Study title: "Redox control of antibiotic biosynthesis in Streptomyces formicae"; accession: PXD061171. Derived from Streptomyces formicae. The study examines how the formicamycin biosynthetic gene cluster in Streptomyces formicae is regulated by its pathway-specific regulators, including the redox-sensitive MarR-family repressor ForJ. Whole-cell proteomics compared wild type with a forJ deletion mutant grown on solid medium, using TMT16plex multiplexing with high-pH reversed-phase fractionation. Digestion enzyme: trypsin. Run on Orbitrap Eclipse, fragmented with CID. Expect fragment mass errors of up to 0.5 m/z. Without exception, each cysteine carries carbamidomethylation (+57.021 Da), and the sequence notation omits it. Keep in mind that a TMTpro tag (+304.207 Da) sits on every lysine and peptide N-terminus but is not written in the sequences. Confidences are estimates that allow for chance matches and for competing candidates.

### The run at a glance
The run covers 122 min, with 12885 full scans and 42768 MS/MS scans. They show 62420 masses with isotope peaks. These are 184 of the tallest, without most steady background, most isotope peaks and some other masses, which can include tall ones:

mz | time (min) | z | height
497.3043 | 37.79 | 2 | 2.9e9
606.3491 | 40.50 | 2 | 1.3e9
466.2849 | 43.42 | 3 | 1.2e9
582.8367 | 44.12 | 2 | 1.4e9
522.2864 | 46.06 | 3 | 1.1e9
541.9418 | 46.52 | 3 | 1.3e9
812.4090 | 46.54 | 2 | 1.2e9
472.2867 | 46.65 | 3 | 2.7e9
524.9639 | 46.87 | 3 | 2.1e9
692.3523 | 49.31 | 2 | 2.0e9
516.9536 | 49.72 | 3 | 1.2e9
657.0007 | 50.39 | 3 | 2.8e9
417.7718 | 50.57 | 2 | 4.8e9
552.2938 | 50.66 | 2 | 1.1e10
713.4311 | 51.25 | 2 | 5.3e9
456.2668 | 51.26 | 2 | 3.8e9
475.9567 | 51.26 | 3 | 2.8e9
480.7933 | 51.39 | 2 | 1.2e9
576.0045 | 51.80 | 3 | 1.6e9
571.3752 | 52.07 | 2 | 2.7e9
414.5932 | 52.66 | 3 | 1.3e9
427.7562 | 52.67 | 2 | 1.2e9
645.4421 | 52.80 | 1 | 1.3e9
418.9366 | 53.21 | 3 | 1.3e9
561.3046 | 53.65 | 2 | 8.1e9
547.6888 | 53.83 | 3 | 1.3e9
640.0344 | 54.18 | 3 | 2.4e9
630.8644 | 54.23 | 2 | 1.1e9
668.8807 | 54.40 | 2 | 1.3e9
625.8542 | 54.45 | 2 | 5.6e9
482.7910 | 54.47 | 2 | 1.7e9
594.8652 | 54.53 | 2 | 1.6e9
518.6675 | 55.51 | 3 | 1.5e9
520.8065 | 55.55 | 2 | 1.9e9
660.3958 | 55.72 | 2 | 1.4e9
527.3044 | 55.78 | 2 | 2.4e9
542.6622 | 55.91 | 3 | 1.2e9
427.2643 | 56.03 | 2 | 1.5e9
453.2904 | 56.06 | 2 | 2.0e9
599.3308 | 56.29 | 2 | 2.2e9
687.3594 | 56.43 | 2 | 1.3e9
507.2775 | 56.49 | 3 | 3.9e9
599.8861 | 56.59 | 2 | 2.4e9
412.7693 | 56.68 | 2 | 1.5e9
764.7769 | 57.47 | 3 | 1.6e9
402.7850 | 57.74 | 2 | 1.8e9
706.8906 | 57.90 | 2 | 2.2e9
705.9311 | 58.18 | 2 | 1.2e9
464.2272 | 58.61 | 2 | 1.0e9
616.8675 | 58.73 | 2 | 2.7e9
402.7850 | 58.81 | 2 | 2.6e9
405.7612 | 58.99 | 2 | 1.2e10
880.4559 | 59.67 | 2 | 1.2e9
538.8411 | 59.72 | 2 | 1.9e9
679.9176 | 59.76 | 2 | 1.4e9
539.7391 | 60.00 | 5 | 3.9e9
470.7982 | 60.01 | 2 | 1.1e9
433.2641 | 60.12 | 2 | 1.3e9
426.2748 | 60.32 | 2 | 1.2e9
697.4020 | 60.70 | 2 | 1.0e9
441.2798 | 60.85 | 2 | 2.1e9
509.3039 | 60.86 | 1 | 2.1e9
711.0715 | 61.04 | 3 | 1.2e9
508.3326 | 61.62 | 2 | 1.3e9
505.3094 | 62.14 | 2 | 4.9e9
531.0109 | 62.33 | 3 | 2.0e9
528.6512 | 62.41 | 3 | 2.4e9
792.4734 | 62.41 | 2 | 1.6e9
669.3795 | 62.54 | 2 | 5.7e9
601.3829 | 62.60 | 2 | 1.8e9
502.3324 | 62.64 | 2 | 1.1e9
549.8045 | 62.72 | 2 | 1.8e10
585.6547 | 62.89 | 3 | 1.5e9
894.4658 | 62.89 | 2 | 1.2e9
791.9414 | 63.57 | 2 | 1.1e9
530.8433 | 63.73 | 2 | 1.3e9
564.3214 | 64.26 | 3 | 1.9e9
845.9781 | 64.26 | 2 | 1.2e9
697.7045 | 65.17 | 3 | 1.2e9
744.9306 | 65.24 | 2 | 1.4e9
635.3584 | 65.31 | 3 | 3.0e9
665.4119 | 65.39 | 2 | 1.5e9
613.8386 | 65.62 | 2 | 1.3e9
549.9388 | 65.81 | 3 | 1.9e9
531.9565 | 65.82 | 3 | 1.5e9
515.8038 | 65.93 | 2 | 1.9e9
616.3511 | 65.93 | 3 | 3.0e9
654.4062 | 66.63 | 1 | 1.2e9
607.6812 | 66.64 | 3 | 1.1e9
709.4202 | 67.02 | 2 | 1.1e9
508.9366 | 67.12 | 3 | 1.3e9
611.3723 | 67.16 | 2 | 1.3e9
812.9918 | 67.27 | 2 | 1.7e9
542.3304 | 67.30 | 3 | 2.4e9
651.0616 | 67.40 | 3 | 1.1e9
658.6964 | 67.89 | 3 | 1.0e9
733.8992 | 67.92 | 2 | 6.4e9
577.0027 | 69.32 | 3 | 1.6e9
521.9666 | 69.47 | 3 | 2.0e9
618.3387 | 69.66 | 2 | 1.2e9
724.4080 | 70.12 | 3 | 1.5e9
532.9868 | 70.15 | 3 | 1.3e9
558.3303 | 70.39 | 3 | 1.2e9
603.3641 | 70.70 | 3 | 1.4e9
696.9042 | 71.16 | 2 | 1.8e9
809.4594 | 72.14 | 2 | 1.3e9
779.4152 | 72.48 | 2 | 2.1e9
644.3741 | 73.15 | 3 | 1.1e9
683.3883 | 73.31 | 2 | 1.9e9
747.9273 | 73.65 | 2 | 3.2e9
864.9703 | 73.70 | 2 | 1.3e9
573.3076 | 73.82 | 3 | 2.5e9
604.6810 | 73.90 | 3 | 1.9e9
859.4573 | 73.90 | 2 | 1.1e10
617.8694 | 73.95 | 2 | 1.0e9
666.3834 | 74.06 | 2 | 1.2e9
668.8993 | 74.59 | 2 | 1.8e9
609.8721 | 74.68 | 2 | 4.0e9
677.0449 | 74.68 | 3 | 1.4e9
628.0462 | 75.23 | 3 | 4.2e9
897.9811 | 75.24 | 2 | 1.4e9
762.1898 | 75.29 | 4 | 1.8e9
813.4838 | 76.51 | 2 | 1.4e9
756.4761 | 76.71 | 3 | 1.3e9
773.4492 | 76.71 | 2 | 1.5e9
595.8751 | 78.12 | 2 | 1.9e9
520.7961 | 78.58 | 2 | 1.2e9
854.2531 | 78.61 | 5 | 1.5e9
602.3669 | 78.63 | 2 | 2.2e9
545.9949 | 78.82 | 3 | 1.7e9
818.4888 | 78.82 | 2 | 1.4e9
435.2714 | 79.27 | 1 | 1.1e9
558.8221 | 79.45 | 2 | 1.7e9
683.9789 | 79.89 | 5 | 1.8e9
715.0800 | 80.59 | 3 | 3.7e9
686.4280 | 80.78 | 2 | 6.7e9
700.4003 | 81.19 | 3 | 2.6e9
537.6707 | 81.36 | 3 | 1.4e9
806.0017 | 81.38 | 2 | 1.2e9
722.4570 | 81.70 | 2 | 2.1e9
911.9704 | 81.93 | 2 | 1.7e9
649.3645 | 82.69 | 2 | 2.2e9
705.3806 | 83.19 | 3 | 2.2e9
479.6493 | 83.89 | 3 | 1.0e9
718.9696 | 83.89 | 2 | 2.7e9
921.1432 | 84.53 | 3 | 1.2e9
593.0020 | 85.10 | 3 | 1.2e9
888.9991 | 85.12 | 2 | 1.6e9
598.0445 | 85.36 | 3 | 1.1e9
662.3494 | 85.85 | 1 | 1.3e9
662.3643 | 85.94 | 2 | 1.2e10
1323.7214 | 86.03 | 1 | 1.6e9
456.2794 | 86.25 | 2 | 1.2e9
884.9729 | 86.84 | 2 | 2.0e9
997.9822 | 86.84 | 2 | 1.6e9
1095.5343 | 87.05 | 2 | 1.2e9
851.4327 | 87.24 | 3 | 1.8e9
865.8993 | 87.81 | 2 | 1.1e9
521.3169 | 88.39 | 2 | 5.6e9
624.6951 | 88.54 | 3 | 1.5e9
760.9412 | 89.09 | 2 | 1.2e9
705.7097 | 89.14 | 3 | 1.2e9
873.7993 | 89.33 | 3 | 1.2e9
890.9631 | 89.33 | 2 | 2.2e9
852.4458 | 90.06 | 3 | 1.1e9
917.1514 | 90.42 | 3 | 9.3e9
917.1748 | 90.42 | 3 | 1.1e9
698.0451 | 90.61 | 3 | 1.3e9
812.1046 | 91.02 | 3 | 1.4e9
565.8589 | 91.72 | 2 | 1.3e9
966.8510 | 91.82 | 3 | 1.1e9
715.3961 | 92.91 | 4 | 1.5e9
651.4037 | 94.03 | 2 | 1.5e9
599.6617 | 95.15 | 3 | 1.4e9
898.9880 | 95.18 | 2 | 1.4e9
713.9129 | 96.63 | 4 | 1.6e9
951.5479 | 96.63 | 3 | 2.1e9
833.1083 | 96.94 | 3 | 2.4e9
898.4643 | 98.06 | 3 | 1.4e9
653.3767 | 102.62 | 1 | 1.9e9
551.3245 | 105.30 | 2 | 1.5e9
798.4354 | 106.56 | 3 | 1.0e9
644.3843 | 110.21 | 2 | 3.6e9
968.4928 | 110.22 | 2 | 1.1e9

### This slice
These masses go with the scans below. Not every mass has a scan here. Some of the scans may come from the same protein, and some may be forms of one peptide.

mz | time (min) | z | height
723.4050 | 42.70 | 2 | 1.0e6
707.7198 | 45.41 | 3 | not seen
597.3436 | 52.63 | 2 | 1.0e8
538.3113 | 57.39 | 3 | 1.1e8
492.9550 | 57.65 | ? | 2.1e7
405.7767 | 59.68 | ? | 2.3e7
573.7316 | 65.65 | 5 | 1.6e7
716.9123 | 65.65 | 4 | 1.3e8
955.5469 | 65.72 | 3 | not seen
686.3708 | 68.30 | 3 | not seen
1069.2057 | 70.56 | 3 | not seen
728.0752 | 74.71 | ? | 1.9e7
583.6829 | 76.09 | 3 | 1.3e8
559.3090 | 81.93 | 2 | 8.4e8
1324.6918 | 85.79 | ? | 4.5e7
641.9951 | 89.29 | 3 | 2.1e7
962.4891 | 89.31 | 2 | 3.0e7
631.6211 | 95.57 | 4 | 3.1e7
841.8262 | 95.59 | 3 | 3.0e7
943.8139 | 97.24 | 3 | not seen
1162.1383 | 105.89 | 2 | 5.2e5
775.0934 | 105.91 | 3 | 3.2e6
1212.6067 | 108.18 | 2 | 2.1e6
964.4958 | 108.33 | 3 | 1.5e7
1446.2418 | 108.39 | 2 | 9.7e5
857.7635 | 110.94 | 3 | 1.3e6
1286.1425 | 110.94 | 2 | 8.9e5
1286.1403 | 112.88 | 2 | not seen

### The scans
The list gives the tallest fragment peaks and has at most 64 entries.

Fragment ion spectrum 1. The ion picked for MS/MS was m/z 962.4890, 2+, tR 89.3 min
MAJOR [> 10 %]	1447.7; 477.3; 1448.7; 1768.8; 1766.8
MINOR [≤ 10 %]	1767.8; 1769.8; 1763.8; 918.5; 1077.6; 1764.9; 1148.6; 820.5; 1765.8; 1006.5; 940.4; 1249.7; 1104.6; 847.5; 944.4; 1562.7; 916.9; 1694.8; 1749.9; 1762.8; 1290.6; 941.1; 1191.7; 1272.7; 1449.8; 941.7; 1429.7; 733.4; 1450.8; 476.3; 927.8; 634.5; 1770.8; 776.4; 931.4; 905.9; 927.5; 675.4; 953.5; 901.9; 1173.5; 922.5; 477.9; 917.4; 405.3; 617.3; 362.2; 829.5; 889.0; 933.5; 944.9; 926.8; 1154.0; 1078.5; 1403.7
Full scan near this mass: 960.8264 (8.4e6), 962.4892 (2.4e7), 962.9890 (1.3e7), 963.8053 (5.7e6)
Peaks accounted for:
* 733.4 = y5
* 820.5 = y6 +S
* 1006.5 = y7 +W
* 1077.6 = y8 +A
* 1148.6 = y9 +A
* 1249.7 = y10 +T
* 1447.7 = y12 +PT
* 1562.7 = y13 +D
* 477.3 = b2 +GD
* 675.4 = b4 +PT
* 847.5 = b6 +TA
* 918.5 = b7 +A
* 1104.6 = b8 +W
* 1191.7 = b9 +S
* 1290.6 = b10 +V
* 1749.9 = b13 +CWL
* 829.5 = b6-H2O
* 1272.7 = b10-H2O
* 1078.5 = y8 M+1
* 1448.7 = y12 M+1
Potential peptides:
- GDPTTAAWSVCWLR 0.99
Source protein: Ferredoxin reductase (KY5_2089c, A0A291Q6J7)

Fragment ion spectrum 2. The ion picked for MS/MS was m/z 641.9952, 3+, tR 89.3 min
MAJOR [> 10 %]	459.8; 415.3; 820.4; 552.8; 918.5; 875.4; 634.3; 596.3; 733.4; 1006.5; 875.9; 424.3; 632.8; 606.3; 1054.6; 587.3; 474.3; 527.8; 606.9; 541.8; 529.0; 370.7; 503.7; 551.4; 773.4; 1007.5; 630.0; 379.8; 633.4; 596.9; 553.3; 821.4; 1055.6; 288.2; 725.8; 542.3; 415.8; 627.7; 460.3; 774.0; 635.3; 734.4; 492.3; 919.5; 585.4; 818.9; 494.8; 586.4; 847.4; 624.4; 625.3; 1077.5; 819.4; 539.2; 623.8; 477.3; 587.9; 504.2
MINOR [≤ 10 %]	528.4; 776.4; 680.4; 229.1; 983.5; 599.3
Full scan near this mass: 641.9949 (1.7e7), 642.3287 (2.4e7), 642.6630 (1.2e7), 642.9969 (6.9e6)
Same neutral mass as scan 1, at another charge and at about the same time. Shared peaks include that scan's b2, b6, b7, y5, y6, y7 and y8.
Peaks accounted for:
* 288.2 = y2 +LR
* 474.3 = y3 +W
* 634.3 = y4 +C
* 733.4 = y5 +V
* 820.4 = y6 +S
* 1006.5 = y7 +W
* 503.7 = y7++
* 1077.5 = y8 +A
* 539.2 = y8++
* 477.3 = b2 +GD
* 776.4 = b5 +PTT
* 847.4 = b6 +A
* 918.5 = b7 +A
* 459.8 = b7++
* 552.8 = b8++ +W
* 596.3 = b9++ +S
* 725.8 = b11++ +VC
* 818.9 = b12++ +W
* 875.4 = b13++ +L
* 587.3 = b9-H2O++
* 635.3 = y4 M+1
* 734.4 = y5 M+1
* 821.4 = y6 M+1
* 919.5 = b7 M+1
* 1007.5 = y7 M+1
Potential peptides:
- GDPTTAAWSVCWLR 0.99
Source protein: Ferredoxin reductase (KY5_2089c, A0A291Q6J7)

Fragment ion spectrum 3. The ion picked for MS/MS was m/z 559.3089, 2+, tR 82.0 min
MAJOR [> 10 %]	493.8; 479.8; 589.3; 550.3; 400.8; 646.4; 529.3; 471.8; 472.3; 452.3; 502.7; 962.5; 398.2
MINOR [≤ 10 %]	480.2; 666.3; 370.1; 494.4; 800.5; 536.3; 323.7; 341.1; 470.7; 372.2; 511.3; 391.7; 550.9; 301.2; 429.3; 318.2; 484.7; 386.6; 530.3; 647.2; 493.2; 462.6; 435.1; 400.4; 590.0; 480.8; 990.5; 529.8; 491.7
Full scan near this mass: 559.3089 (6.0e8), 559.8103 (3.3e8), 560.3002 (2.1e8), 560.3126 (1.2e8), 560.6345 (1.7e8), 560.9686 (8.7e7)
Peaks accounted for:
* 318.2 = y2 +WL
* 472.3 = y4 +PG
* 529.3 = y5 +G
* 666.3 = y6 +H
* 452.3 = b1 +F
* 589.3 = b2 +H
* 646.4 = b3 +G
* 372.2 = b4++ +P
* 800.5 = b5 +G
* 400.8 = b5++
* 493.8 = b6++ +W
* 301.2 = y2-NH3
* 511.3 = y5-H2O
* 550.3 = prec-H2O++
Potential peptides:
- FHGPGWL 0.99
Source protein: FAD-binding protein (KY5_6674, A0A291QJE3)

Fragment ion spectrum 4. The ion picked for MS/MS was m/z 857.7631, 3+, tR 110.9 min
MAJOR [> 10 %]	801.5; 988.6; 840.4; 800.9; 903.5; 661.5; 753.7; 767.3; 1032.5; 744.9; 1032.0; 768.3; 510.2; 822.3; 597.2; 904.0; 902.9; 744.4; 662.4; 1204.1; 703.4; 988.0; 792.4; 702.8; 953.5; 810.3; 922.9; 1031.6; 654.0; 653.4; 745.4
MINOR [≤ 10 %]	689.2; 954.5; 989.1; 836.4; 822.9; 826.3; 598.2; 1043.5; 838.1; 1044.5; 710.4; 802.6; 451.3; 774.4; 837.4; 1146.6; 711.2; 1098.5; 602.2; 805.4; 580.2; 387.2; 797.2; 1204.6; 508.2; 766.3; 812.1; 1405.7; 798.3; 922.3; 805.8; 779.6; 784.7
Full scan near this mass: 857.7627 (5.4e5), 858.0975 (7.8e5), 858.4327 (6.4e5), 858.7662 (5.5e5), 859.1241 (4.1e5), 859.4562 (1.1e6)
Peaks accounted for:
* 510.2 = y5
* 597.2 = y6 +S
* 710.4 = y7 +L
* 767.3 = y8 +G
* 953.5 = y10 +VS
* 661.5 = b4
* 1043.5 = b8
* 702.8 = b11++ +DFV
* 753.7 = b12++ +T
* 810.3 = b13++ +L
* 903.5 = b15++ +VS
* 988.0 = b17++ +GL
* 1031.6 = b18++ +S
* 836.4 = y9-H2O
* 805.4 = y16-H2O++
* 744.4 = b12-H2O++
* 800.9 = b13-H2O++
* 598.2 = y6 M+1
* 662.4 = b4 M+1
* 954.5 = y10 M+1
Potential peptides:
- GEGLPADVDFVTLVSGLSDGGDF 0.90
Source protein: FAD-binding protein (KY5_6674, A0A291QJE3)

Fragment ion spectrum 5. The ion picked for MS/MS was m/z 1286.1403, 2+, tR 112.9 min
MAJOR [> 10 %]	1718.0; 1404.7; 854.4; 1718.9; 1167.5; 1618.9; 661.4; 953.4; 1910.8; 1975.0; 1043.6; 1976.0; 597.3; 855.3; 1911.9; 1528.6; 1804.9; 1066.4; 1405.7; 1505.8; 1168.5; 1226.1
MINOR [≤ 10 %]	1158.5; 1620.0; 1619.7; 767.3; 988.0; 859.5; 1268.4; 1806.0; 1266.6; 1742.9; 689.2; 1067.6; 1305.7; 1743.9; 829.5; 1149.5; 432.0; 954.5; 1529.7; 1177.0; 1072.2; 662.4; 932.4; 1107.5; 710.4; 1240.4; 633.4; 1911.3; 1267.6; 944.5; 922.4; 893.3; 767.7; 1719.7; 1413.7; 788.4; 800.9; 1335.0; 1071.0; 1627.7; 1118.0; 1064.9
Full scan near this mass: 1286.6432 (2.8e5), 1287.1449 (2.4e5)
The same neutral mass as scan 4, in a different charge state, but 2 min later. The peaks in common include that scan's b4, b8, y6, y7, y8 and y10.
Peaks accounted for:
* 597.3 = y6
* 710.4 = y7 +L
* 767.3 = y8 +G
* 854.4 = y9 +S
* 953.4 = y10 +V
* 1066.4 = y11 +L
* 1167.5 = y12 +T
* 1266.6 = y13 +V
* 1413.7 = y14 +F
* 1528.6 = y15 +D
* 1627.7 = y16 +V
* 1742.9 = y17 +D
* 1910.8 = y19 +PA
* 661.4 = b4
* 829.5 = b6 +PA
* 944.5 = b7 +D
* 1043.6 = b8 +V
* 1158.5 = b9 +D
* 1305.7 = b10 +F
* 1404.7 = b11 +V
* 1505.8 = b12 +T
* 1618.9 = b13 +L
* 1718.0 = b14 +V
* 1804.9 = b15 +S
* 1975.0 = b17 +GL
* 1149.5 = y12-H2O
* 633.4 = a4
* 662.4 = b4 M+1
* 855.3 = y9 M+1
* 954.5 = y10 M+1
* 1067.6 = y11 M+1
* 1168.5 = y12 M+1
* 1267.6 = y13 M+1
* 1405.7 = b11 M+1
* 1529.7 = y15 M+1
* 1619.7 = b13 M+1
* 1718.9 = b14 M+1
* 1743.9 = y17 M+1
* 1806.0 = b15 M+1
* 1976.0 = b17 M+1
Potential peptides:
- GEGLPADVDFVTLVSGLSDGGDF 0.99
Source protein: FAD-binding protein (KY5_6674, A0A291QJE3)

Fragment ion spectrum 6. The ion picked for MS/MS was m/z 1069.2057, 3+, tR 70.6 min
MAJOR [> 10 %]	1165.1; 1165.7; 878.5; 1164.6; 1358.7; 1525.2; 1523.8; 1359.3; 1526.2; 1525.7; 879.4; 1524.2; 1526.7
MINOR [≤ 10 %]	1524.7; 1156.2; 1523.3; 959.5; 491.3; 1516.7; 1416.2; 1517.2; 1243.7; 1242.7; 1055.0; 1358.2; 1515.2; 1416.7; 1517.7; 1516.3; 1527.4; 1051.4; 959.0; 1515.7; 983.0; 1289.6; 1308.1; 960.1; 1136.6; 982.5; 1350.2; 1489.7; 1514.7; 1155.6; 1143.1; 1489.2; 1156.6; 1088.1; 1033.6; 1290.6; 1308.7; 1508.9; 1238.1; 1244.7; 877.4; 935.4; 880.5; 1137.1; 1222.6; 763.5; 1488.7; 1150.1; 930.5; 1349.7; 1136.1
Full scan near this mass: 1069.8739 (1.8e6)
Peaks accounted for:
* 1242.7 = y12
* 959.0 = y19++
* 1164.6 = y24++
* 1358.2 = y28++
* 491.3 = b2 +AD
* 878.5 = b6
* 1289.6 = b11
* 982.5 = b18++
* 879.4 = b6 M+1
* 1290.6 = b11 M+1
Potential peptides:
- ADTGNDGPGAESSSSAVRPGASPTPSLFLR 0.90
Source protein: Secreted protein (KY5_4465, A0A291QDE5)

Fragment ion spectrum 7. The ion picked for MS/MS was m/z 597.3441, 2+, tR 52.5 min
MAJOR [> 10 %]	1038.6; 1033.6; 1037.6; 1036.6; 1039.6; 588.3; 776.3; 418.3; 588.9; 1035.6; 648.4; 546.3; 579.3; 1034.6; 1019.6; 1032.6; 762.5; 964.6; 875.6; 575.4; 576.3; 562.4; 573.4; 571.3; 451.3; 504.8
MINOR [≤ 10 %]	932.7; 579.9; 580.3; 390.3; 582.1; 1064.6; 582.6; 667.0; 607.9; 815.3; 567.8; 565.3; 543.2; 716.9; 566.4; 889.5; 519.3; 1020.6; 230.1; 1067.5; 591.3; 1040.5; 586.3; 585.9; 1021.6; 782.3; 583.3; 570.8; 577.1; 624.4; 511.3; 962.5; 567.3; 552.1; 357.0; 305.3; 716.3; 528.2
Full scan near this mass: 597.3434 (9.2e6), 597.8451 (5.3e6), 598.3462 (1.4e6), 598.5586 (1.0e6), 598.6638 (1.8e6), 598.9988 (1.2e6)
Peaks accounted for:
* 546.3 = y5
* 776.3 = y7 +TE
* 418.3 = b1 +I
* 519.3 = b2 +T
* 648.4 = b3 +E
* 762.5 = b4 +N
* 875.6 = b5 +L
* 932.7 = b6 +G
* 1019.6 = b7 +S
* 390.3 = a1
* 588.3 = prec-H2O++
* 1020.6 = b7 M+1
Potential peptides:
- ITENLGSR 0.99
Source protein: NADPH:quinone reductase (KY5_7001, A0A291QJW8)

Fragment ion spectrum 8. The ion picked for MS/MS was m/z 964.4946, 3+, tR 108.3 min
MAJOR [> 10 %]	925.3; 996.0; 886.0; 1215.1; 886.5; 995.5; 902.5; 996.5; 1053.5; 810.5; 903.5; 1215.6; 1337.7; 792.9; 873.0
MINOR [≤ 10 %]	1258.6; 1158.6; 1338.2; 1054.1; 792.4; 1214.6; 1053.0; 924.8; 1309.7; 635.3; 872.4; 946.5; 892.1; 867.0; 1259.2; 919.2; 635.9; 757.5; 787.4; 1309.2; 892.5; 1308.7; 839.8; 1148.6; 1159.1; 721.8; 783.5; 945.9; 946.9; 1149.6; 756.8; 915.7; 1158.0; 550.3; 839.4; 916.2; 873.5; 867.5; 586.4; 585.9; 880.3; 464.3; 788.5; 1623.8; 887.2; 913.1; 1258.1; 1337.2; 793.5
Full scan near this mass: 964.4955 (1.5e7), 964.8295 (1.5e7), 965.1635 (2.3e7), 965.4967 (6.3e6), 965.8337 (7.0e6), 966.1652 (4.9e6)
Peaks accounted for:
* 464.3 = y5
* 787.4 = y8 +PLL
* 902.5 = y9 +D
* 1148.6 = y11 +FV
* 550.3 = b7++
* 585.9 = b8++ +A
* 635.3 = b9++ +V
* 792.9 = b13++
* 872.4 = b14++ +C
* 945.9 = b15++ +F
* 996.0 = b16++ +V
* 1053.5 = b17++ +D
* 1158.6 = b19++ +PL
* 1214.6 = b20++ +L
* 1258.6 = b21++ +S
* 1337.7 = b23++ +TG
* 788.5 = y8 M+1
* 903.5 = y9 M+1
* 1149.6 = y11 M+1
Potential peptides:
- FHGPGWLAVGDAACFVDPLLSTGVT 0.90
Source protein: FAD-binding protein (KY5_6674, A0A291QJE3)

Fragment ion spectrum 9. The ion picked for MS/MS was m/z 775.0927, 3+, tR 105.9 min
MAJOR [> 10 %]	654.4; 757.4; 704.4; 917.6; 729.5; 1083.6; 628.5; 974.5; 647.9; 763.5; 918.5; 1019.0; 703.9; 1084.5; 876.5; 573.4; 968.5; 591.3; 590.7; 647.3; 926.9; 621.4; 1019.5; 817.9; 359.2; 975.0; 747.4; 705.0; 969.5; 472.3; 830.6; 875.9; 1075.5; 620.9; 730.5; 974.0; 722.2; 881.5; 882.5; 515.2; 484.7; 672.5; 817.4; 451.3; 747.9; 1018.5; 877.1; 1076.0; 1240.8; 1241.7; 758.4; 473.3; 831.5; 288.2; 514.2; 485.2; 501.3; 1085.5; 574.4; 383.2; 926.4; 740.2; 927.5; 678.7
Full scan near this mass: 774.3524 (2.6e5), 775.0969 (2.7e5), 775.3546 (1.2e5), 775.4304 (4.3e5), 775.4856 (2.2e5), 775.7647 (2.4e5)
Peaks accounted for:
* 288.2 = y2 +LR
* 359.2 = y3 +A
* 472.3 = y4 +L
* 573.4 = y5 +T
* 672.5 = y6 +V
* 729.5 = y7 +G
* 830.6 = y8 +T
* 917.6 = y9 +S
* 1240.8 = y12 +PLL
* 620.9 = y12++
* 678.7 = y13++ +D
* 881.5 = y16++ +CFV
* 968.5 = b6
* 1083.6 = b7 +D
* 647.3 = b9++ +PL
* 703.9 = b10++ +L
* 747.4 = b11++ +S
* 875.9 = b14++ +TGV
* 926.9 = b15++ +T
* 1019.0 = b17++ +LA
* 817.4 = b13-H2O++
* 974.0 = b16-H2O++
* 574.4 = y5 M+1
* 730.5 = y7 M+1
* 831.5 = y8 M+1
* 918.5 = y9 M+1
* 969.5 = b6 M+1
* 1084.5 = b7 M+1
* 1241.7 = y12 M+1
Potential peptides:
- DAACFVDPLLSTGVTLALR 0.99
Source protein: FAD-binding protein (KY5_6674, A0A291QJE3)

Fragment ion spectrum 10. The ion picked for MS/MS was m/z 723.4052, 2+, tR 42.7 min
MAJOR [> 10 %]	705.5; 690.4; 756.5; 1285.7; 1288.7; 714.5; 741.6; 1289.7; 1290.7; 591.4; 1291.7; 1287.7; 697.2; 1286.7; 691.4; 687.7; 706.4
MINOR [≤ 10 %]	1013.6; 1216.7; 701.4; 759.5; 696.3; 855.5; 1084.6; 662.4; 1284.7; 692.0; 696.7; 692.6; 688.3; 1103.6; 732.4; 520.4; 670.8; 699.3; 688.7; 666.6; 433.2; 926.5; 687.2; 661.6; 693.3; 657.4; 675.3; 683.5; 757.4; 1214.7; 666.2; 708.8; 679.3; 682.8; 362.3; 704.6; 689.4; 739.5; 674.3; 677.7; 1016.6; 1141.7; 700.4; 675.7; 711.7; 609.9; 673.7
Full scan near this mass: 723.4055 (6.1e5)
Peaks accounted for:
* 756.5 = y8
* 855.5 = y9 +V
* 926.5 = y10 +A
* 1013.6 = y11 +S
* 1084.6 = y12 +A
* 362.3 = b1 +G
* 433.2 = b2 +A
* 520.4 = b3 +S
* 591.4 = b4 +A
* 690.4 = b5 +V
* 1016.6 = b9
* 1103.6 = b10 +S
* 739.5 = y8-NH3
* 662.4 = a5
* 759.5 = a6
* 714.5 = prec-H2O++
* 691.4 = b5 M+1
* 757.4 = y8 M+1
Potential peptides:
- GASAVPGATSPAR 0.99
Source protein: Uncharacterized protein (KY5_4073, A0A291QBK8)

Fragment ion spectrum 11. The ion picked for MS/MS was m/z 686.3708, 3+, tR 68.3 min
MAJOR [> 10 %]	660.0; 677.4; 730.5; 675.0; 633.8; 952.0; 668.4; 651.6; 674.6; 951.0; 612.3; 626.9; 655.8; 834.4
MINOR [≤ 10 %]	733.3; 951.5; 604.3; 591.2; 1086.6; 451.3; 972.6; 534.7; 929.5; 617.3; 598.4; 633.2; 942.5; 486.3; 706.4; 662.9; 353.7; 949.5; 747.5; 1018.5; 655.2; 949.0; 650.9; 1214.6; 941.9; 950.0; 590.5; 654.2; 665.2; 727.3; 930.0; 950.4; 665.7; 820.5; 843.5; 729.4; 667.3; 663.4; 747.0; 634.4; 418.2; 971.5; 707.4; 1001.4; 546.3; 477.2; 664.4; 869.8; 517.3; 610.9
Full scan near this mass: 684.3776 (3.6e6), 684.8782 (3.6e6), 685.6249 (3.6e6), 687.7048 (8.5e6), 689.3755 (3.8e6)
Peaks accounted for:
* 418.2 = y4
* 604.3 = y6 +GE
* 733.3 = y7 +E
* 834.4 = y8 +T
* 971.5 = y9 +H
* 486.3 = y9++
* 1214.6 = y11 +EN
* 546.3 = b3 +VAA
* 617.3 = b4 +A
* 730.5 = b5 +L
* 843.5 = b6 +L
* 972.6 = b7 +E
* 1086.6 = b8 +N
* 612.3 = b9++ +H
* 662.9 = b10++ +T
* 820.5 = b13++ +EGE
* 655.8 = y12-NH3++ or y12-H2O++
Potential peptides:
- VAAALLENHTEGEVSGR 0.99
Source protein: UDP-N-acetylmuramoyl-tripeptide--D-alanyl-D-alanine ligase (murF, A0A291Q6E9)

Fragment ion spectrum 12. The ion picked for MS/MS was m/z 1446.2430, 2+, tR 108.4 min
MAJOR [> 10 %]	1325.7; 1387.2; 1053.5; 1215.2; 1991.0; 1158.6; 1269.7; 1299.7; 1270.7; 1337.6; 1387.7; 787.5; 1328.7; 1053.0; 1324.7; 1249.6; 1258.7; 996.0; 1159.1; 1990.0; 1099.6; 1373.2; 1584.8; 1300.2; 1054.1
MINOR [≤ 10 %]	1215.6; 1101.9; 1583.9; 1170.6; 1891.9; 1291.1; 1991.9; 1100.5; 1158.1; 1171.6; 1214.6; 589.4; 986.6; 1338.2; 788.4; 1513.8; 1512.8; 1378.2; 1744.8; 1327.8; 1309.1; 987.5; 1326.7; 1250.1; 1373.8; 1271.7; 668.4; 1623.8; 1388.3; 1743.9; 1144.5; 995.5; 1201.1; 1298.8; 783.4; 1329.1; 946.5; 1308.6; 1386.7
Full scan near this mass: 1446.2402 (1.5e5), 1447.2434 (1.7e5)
The same neutral mass as scan 8, in a different charge state and at about the same time. Shared peaks include scan 8's b16++, b20++ and y8.
Peaks accounted for:
* 787.5 = y8
* 589.4 = b2 +FH
* 986.6 = b6
* 1099.6 = b7 +L
* 1170.6 = b8 +A
* 1269.7 = b9 +V
* 1512.8 = b12 +GDA
* 1583.9 = b13 +A
* 1743.9 = b14 +C
* 1990.0 = b16 +FV
* 995.5 = b16++
* 1053.0 = b17++ +D
* 1158.1 = b19++ +PL
* 1214.6 = b20++ +L
* 1386.7 = b24++
* 1298.8 = a10
* 788.4 = y8 M+1
* 987.5 = b6 M+1
* 1100.5 = b7 M+1
* 1171.6 = b8 M+1
* 1270.7 = b9 M+1
* 1513.8 = b12 M+1
* 1584.8 = b13 M+1
Potential peptides:
- FHGPGWLAVGDAACFVDPLLSTGVT 0.99
Source protein: FAD-binding protein (KY5_6674, A0A291QJE3)

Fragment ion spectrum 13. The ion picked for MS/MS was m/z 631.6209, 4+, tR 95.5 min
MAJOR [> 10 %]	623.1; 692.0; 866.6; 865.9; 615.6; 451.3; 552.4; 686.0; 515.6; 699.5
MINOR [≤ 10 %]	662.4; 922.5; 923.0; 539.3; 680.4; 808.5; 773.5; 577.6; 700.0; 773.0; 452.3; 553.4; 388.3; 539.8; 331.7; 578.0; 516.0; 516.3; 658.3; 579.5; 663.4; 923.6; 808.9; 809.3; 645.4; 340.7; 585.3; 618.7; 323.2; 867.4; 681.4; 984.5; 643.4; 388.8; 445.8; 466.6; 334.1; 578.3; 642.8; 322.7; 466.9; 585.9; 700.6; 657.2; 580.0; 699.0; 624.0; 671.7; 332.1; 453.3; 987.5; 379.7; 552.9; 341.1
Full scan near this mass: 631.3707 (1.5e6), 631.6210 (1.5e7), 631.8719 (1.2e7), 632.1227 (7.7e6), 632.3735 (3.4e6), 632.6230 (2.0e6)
Peaks accounted for:
* 451.3 = y1 +K
* 552.4 = y2 +T
* 680.4 = y3 +Q
* 699.5 = b7++
* 773.0 = b8++ +F
* 808.5 = b9++ +A
* 922.5 = b11++ +DL
* 662.4 = y3-H2O
* 865.9 = b10++ or y12++
* 452.3 = y1 M+1
* 681.4 = y3 M+1
Potential peptides:
- KGEFVDLFADLQTK 0.99
Source protein: UvrABC system protein A (uvrA, A0A291Q5X3)

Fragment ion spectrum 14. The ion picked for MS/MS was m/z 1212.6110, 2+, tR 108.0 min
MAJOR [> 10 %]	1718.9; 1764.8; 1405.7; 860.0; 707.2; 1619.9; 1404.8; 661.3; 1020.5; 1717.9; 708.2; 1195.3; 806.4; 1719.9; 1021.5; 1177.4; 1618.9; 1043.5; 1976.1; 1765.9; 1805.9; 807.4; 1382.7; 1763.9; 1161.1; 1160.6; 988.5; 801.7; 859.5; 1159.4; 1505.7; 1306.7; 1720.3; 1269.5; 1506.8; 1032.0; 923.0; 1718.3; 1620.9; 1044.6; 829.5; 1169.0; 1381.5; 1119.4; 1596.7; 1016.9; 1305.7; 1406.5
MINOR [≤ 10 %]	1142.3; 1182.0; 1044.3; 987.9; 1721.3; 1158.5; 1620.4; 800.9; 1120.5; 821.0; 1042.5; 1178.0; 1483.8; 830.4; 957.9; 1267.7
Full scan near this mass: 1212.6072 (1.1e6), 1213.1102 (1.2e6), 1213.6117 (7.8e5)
Compared with scan 5, the neutral mass is about 147.06 Da lighter. Shared peaks include that scan's b6, b8, b9, b10, b11, b12, b13 and b14. Shifted by that mass: scan 5's y9 to 707.2 (y8 here), y10 to 806.4 (y9 here), y12 to 1020.5 (y11 here), y13 to 1119.4 (y12 here), y15 to 1381.5 (y14 here).
Peaks accounted for:
* 707.2 = y8
* 806.4 = y9 +V
* 1020.5 = y11 +TL
* 1119.4 = y12 +V
* 1381.5 = y14 +DF
* 1763.9 = y18
* 661.3 = b4
* 829.5 = b6 +PA
* 1043.5 = b8 +DV
* 1158.5 = b9 +D
* 1305.7 = b10 +F
* 1404.8 = b11 +V
* 1505.7 = b12 +T
* 1618.9 = b13 +L
* 1717.9 = b14 +V
* 807.4 = y9 M+1
* 830.4 = b6 M+1
* 1021.5 = y11 M+1
* 1120.5 = y12 M+1
* 1506.8 = b12 M+1
Potential peptides:
- GEGLPADVDFVTLVSGLSDGGD 0.90
Source protein: FAD-binding protein (KY5_6674, A0A291QJE3)

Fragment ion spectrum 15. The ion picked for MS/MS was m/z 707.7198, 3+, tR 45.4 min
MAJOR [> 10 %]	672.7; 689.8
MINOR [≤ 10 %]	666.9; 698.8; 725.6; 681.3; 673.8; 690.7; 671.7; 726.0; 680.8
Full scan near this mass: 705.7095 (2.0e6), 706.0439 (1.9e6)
Peaks accounted for: nothing assigned
Potential peptides: no peptide assigned

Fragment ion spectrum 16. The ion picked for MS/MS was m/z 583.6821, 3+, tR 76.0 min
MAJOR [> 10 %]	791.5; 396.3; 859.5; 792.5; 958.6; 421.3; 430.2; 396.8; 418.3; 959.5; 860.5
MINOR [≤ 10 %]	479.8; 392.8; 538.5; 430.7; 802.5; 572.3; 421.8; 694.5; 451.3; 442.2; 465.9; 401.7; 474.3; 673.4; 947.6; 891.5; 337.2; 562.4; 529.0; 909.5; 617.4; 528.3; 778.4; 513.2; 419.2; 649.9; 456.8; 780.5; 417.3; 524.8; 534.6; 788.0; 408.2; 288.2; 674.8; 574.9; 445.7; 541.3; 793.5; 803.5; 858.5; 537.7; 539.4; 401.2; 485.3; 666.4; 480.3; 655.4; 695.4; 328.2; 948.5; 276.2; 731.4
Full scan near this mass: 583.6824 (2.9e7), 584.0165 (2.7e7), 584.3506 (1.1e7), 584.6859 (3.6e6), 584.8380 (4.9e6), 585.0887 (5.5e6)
Peaks accounted for:
* 288.2 = y2 +LR
* 538.5 = y4 +HL
* 694.5 = y6 +GV
* 791.5 = y7 +P
* 396.3 = y7++
* 947.6 = y9 +GV
* 474.3 = y9++
* 418.3 = b1 +L
* 673.4 = b4 +PGT
* 802.5 = b5 +E
* 859.5 = b6 +G
* 430.2 = b6++
* 958.6 = b7 +V
* 479.8 = b7++
* 528.3 = b8++ +P
* 788.0 = b13++
* 419.2 = b1 M+1
* 539.4 = y4 M+1
* 695.4 = y6 M+1
* 792.5 = y7 M+1
* 803.5 = b5 M+1
* 860.5 = b6 M+1
* 948.5 = y9 M+1
* 959.5 = b7 M+1
Potential peptides:
- LPGTEGVPGVHLLR 0.99
Source protein: Ferredoxin reductase (KY5_2089c, A0A291Q6J7)

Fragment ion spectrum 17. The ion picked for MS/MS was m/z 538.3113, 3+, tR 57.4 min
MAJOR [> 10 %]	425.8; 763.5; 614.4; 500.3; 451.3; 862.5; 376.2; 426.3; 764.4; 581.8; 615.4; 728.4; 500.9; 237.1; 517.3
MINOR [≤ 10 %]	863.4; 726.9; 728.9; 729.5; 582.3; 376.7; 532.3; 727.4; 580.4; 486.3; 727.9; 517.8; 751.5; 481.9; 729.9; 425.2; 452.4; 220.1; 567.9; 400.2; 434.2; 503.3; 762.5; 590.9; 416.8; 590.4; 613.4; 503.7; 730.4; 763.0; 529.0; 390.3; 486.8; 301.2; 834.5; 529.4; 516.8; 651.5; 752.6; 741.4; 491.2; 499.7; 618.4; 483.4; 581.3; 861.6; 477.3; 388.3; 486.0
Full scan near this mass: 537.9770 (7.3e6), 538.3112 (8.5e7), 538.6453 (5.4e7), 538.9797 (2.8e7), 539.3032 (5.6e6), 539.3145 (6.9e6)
Peaks accounted for:
* 451.3 = y1 +K
* 614.4 = y2 +Y
* 751.5 = y3 +H
* 376.2 = y3++
* 425.8 = y4++ +V
* 590.4 = y7++ +TLD
* 434.2 = b1 +E
* 763.5 = b4 +TLD
* 862.5 = b5 +V
* 500.3 = b6++ +H
* 517.3 = b2-H2O
* 452.4 = y1 M+1
* 615.4 = y2 M+1
* 752.6 = y3 M+1
* 764.4 = b4 M+1
* 863.4 = b5 M+1
Potential peptides:
- ETLDVHYK 0.99
Source protein: UvrABC system protein A (uvrA, A0A291Q5X3)

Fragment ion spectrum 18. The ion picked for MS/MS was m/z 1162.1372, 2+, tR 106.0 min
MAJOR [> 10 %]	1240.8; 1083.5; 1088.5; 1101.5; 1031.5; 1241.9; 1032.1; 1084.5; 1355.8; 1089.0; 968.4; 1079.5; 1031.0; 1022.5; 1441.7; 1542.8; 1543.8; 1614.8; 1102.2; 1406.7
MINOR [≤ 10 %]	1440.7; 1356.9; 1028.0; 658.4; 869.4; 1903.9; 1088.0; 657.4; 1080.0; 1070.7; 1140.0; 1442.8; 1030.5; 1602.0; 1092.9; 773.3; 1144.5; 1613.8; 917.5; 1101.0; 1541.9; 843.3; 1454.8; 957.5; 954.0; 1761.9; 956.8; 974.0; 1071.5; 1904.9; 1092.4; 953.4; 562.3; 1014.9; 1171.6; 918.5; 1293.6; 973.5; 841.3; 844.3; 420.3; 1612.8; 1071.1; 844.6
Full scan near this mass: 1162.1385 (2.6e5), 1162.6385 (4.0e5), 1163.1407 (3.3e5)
The same neutral mass as scan 9, in a different charge state and at about the same time. The peaks in common include scan 9's b6, b7 and y12.
Peaks accounted for:
* 1030.5 = y10
* 1240.8 = y12 +PL
* 1355.8 = y13 +D
* 1454.8 = y14 +V
* 1602.0 = y15 +F
* 1761.9 = y16 +C
* 1903.9 = y18 +AA
* 420.3 = b1 +D
* 562.3 = b3 +AA
* 869.4 = b5 +CF
* 968.4 = b6 +V
* 1083.5 = b7 +D
* 1293.6 = b9 +PL
* 1406.7 = b10 +L
* 1084.5 = b7 M+1
* 1241.9 = y12 M+1
* 1356.9 = y13 M+1
* 1904.9 = y18 M+1
Potential peptides:
- DAACFVDPLLSTGVTLALR 0.90
Source protein: FAD-binding protein (KY5_6674, A0A291QJE3)

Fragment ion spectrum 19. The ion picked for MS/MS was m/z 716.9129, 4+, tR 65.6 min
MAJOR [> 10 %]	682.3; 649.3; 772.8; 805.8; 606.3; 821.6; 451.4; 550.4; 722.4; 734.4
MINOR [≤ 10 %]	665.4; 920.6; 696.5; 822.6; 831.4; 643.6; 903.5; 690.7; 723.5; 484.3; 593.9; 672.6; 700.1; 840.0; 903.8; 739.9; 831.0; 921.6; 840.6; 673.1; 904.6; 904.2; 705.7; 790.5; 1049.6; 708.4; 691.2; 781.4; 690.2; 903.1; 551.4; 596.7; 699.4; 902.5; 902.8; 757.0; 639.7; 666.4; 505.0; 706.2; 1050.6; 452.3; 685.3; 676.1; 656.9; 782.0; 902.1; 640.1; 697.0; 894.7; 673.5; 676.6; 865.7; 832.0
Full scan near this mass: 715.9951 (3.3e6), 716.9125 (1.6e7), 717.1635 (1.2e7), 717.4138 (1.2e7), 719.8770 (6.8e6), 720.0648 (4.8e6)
Peaks accounted for:
* 451.4 = y1 +K
* 550.4 = y2 +V
* 665.4 = y3 +D
* 722.4 = y4 +G
* 821.6 = y5 +V
* 920.6 = y6 +V
* 606.3 = b11+++
* 649.3 = b12+++ +E
* 682.3 = b13+++ +V
* 772.8 = b16+++ +VGD
* 805.8 = b17+++ +V
* 734.4 = b15+++ or y11-H2O++
* 452.3 = y1 M+1
* 551.4 = y2 M+1
* 666.4 = y3 M+1
* 723.5 = y4 M+1
* 822.6 = y5 M+1
* 921.6 = y6 M+1
Potential peptides:
- DKDVANQVTVHEVVGDVK 0.99
Source protein: Ribose-phosphate pyrophosphokinase (prs, A0A291QA31)

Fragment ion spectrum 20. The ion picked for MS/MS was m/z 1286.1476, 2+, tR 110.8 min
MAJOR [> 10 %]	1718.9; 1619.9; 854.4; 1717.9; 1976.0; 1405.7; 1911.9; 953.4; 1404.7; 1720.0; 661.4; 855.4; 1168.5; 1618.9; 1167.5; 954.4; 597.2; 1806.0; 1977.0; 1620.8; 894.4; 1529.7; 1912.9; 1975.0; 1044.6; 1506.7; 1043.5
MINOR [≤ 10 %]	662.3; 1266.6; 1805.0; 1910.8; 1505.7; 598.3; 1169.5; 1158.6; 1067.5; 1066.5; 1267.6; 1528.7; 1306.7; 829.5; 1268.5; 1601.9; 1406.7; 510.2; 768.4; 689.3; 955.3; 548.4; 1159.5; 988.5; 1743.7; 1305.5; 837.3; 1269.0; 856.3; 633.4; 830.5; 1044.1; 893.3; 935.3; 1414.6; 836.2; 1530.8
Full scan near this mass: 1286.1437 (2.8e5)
Same neutral mass as scan 4, at another charge and at about the same time. Recurring here: that scan's b4, b8, y5, y6 and y10.
Peaks accounted for:
* 510.2 = y5
* 597.2 = y6 +S
* 854.4 = y9 +SGL
* 953.4 = y10 +V
* 1066.5 = y11 +L
* 1167.5 = y12 +T
* 1266.6 = y13 +V
* 1528.7 = y15 +DF
* 1910.8 = y19
* 548.4 = b3 +GEG
* 661.4 = b4 +L
* 829.5 = b6 +PA
* 1043.5 = b8 +DV
* 1158.6 = b9 +D
* 1404.7 = b11 +FV
* 1505.7 = b12 +T
* 1618.9 = b13 +L
* 1717.9 = b14 +V
* 1805.0 = b15 +S
* 1975.0 = b17 +GL
* 837.3 = y9-NH3
* 935.3 = y10-H2O
* 633.4 = a4
* 598.3 = y6 M+1
* 662.3 = b4 M+1
* 830.5 = b6 M+1
* 855.4 = y9 M+1
* 954.4 = y10 M+1
* 1159.5 = b9 M+1
* 1267.6 = y13 M+1
Potential peptides:
- GEGLPADVDFVTLVSGLSDGGDF 0.99
Source protein: FAD-binding protein (KY5_6674, A0A291QJE3)

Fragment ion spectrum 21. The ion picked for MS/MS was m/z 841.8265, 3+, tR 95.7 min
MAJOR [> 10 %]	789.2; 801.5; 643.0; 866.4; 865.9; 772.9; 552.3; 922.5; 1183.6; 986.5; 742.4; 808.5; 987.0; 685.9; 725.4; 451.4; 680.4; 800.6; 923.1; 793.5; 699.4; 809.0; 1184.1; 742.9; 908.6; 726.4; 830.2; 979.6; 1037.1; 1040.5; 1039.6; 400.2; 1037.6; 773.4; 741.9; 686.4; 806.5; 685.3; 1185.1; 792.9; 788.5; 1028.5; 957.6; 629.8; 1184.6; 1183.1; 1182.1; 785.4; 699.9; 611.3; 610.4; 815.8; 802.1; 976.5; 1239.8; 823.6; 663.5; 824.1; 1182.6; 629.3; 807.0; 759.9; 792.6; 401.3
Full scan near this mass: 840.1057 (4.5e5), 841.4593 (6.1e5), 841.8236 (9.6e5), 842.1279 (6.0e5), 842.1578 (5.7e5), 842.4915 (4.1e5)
Same neutral mass as scan 13, at another charge and at about the same time. Recurring here: that scan's b7++, b8++, b9++, b11++, y1, y2 and y3.
Peaks accounted for:
* 451.4 = y1 +K
* 552.3 = y2 +T
* 680.4 = y3 +Q
* 793.5 = y4 +L
* 908.6 = y5 +D
* 979.6 = y6 +A
* 1239.8 = y8 +LF
* 643.0 = b6++
* 699.4 = b7++ +L
* 772.9 = b8++ +F
* 808.5 = b9++ +A
* 866.4 = b10++ +D
* 922.5 = b11++ +L
* 986.5 = b12++ +Q
* 1037.1 = b13++ +T
Potential peptides:
- KGEFVDLFADLQTK 0.98
Source protein: UvrABC system protein A (uvrA, A0A291Q5X3)

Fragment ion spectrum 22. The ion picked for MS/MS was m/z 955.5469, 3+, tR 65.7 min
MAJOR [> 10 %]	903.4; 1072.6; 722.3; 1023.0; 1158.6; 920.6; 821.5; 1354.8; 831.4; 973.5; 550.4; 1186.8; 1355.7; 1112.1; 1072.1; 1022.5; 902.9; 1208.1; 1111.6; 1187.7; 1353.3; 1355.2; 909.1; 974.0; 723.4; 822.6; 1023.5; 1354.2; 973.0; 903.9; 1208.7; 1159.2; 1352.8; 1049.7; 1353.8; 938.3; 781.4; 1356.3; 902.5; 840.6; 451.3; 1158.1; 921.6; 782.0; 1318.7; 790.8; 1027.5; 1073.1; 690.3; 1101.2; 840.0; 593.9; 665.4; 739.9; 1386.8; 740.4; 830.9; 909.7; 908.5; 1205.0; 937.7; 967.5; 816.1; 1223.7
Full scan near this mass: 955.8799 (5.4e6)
Same neutral mass as scan 19, at another charge and at about the same time. The peaks in common include that scan's y1, y2, y3, y4, y5 and y6.
Peaks accounted for:
* 451.3 = y1 +K
* 550.4 = y2 +V
* 665.4 = y3 +D
* 722.3 = y4 +G
* 821.5 = y5 +V
* 920.6 = y6 +V
* 1049.7 = y7 +E
* 1186.8 = y8 +H
* 593.9 = y8++
* 1386.8 = y10 +TV
* 816.1 = y17+++
* 967.5 = b3 +DKD
* 690.3 = b7++
* 739.9 = b8++ +V
* 790.8 = b9++ +T
* 840.0 = b10++ +V
* 908.5 = b11++ +H
* 973.5 = b12++ +E
* 1023.0 = b13++ +V
* 1072.1 = b14++ +V
* 1158.1 = b16++ +GD
* 1208.1 = b17++ +V
* 781.4 = b9-H2O++
* 723.4 = y4 M+1
* 822.6 = y5 M+1
* 921.6 = y6 M+1
* 1187.7 = y8 M+1
Potential peptides:
- DKDVANQVTVHEVVGDVK 0.99
Source protein: Ribose-phosphate pyrophosphokinase (prs, A0A291QA31)

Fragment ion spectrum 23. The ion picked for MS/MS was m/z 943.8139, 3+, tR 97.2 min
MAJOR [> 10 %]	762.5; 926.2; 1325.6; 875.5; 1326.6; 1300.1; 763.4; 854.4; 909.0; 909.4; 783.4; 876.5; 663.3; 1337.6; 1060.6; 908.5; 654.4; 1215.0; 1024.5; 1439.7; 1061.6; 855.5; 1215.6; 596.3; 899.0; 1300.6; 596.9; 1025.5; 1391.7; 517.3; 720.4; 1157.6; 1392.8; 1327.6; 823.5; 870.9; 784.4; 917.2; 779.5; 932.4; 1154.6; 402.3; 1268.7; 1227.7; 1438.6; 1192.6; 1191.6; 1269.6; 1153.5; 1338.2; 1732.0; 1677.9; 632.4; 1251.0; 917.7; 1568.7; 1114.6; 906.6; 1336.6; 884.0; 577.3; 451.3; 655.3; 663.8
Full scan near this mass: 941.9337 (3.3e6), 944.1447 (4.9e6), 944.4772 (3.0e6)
Peaks accounted for:
* 402.3 = y4
* 517.3 = y5 +D
* 654.4 = y6 +H
* 783.4 = y7 +E
* 854.4 = y8 +A
* 1024.5 = y10 +GL
* 1153.5 = y11 +E
* 577.3 = y11++
* 1268.7 = y12 +D
* 1325.6 = y13 +G
* 1438.6 = y14 +L
* 762.5 = b4
* 875.5 = b5 +L
* 1060.6 = b7 +GQ
* 1191.6 = b8 +M
* 596.3 = b8++
* 1391.7 = b10 +AE
* 1215.0 = b20++
* 1300.1 = b22++ +AV
* 663.3 = y13++ or b3
* 655.3 = y6 M+1
* 763.4 = b4 M+1
* 876.5 = b5 M+1
* 1025.5 = y10 M+1
* 1269.6 = y12 M+1
* 1326.6 = y13 M+1
* 1392.8 = b10 M+1
Potential peptides:
- TWAVLGQMAELGDEGLAEHDAVGR 0.99
Source protein: UDP-N-acetylmuramoyl-tripeptide--D-alanyl-D-alanine ligase (murF, A0A291Q6E9)

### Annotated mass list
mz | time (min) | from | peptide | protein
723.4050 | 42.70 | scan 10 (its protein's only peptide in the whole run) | GASAVPGATSPAR | Uncharacterized protein (A0A291QBK8) (rests on one peptide)
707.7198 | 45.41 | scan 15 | unlabelled | -
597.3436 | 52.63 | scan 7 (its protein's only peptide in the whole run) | ITENLGSR | NADPH:quinone reductase (A0A291QJW8) (rests on one peptide)
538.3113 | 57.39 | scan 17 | ETLDVHYK | uvrA
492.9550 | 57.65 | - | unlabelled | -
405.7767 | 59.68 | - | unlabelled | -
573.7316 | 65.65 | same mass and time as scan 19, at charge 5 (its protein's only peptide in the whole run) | DKDVANQVTVHEVVGDVK | prs (rests on one peptide)
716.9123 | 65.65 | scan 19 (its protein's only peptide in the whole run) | DKDVANQVTVHEVVGDVK | prs (rests on one peptide)
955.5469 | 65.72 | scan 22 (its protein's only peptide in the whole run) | DKDVANQVTVHEVVGDVK | prs (rests on one peptide)
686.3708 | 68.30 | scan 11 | VAAALLENHTEGEVSGR | murF
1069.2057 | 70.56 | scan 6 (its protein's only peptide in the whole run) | ADTGNDGPGAESSSSAVRPGASPTPSLFLR | Secreted protein (A0A291QDE5) (rests on one peptide)
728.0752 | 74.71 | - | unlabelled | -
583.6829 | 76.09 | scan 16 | LPGTEGVPGVHLLR | Ferredoxin reductase (A0A291Q6J7)
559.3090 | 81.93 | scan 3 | FHGPGWL | FAD-binding protein (A0A291QJE3)
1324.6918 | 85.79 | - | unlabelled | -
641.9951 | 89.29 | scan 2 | GDPTTAAWSVCWLR | Ferredoxin reductase (A0A291Q6J7)
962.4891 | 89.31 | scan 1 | GDPTTAAWSVCWLR | Ferredoxin reductase (A0A291Q6J7)
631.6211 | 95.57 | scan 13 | KGEFVDLFADLQTK | uvrA
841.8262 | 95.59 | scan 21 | KGEFVDLFADLQTK | uvrA
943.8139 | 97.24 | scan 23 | TWAVLGQMAELGDEGLAEHDAVGR | murF
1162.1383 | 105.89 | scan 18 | DAACFVDPLLSTGVTLALR | FAD-binding protein (A0A291QJE3)
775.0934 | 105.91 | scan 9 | DAACFVDPLLSTGVTLALR | FAD-binding protein (A0A291QJE3)
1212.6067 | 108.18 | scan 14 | GEGLPADVDFVTLVSGLSDGGD | FAD-binding protein (A0A291QJE3)
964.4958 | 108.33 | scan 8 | FHGPGWLAVGDAACFVDPLLSTGVT | FAD-binding protein (A0A291QJE3)
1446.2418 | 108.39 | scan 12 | FHGPGWLAVGDAACFVDPLLSTGVT | FAD-binding protein (A0A291QJE3)
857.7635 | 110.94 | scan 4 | GEGLPADVDFVTLVSGLSDGGDF | FAD-binding protein (A0A291QJE3)
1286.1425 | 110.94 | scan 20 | GEGLPADVDFVTLVSGLSDGGDF | FAD-binding protein (A0A291QJE3)
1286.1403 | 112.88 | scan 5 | GEGLPADVDFVTLVSGLSDGGDF | FAD-binding protein (A0A291QJE3)

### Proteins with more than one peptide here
- Scans 1, 2 and 16: 2 peptides of Ferredoxin reductase (KY5_2089c, A0A291Q6J7). These scans cover residues 117-130 and 346-359 of its 405 residues.
- Scans 3, 4, 5, 8, 9, 12, 14, 18 and 20: 5 peptides of FAD-binding protein (KY5_6674, A0A291QJE3). These scans cover residues 285-313 and 378-400 of its 430 residues.
- Scans 11 and 23: 2 peptides of UDP-N-acetylmuramoyl-tripeptide--D-alanyl-D-alanine ligase (murF, A0A291Q6E9). These scans cover residues 358-381 and 452-468 of its 468 residues.
- Scans 13, 17 and 21: 2 peptides of UvrABC system protein A (uvrA, A0A291Q5X3). These scans cover residues 160-173 and 778-785 of its 1030 residues.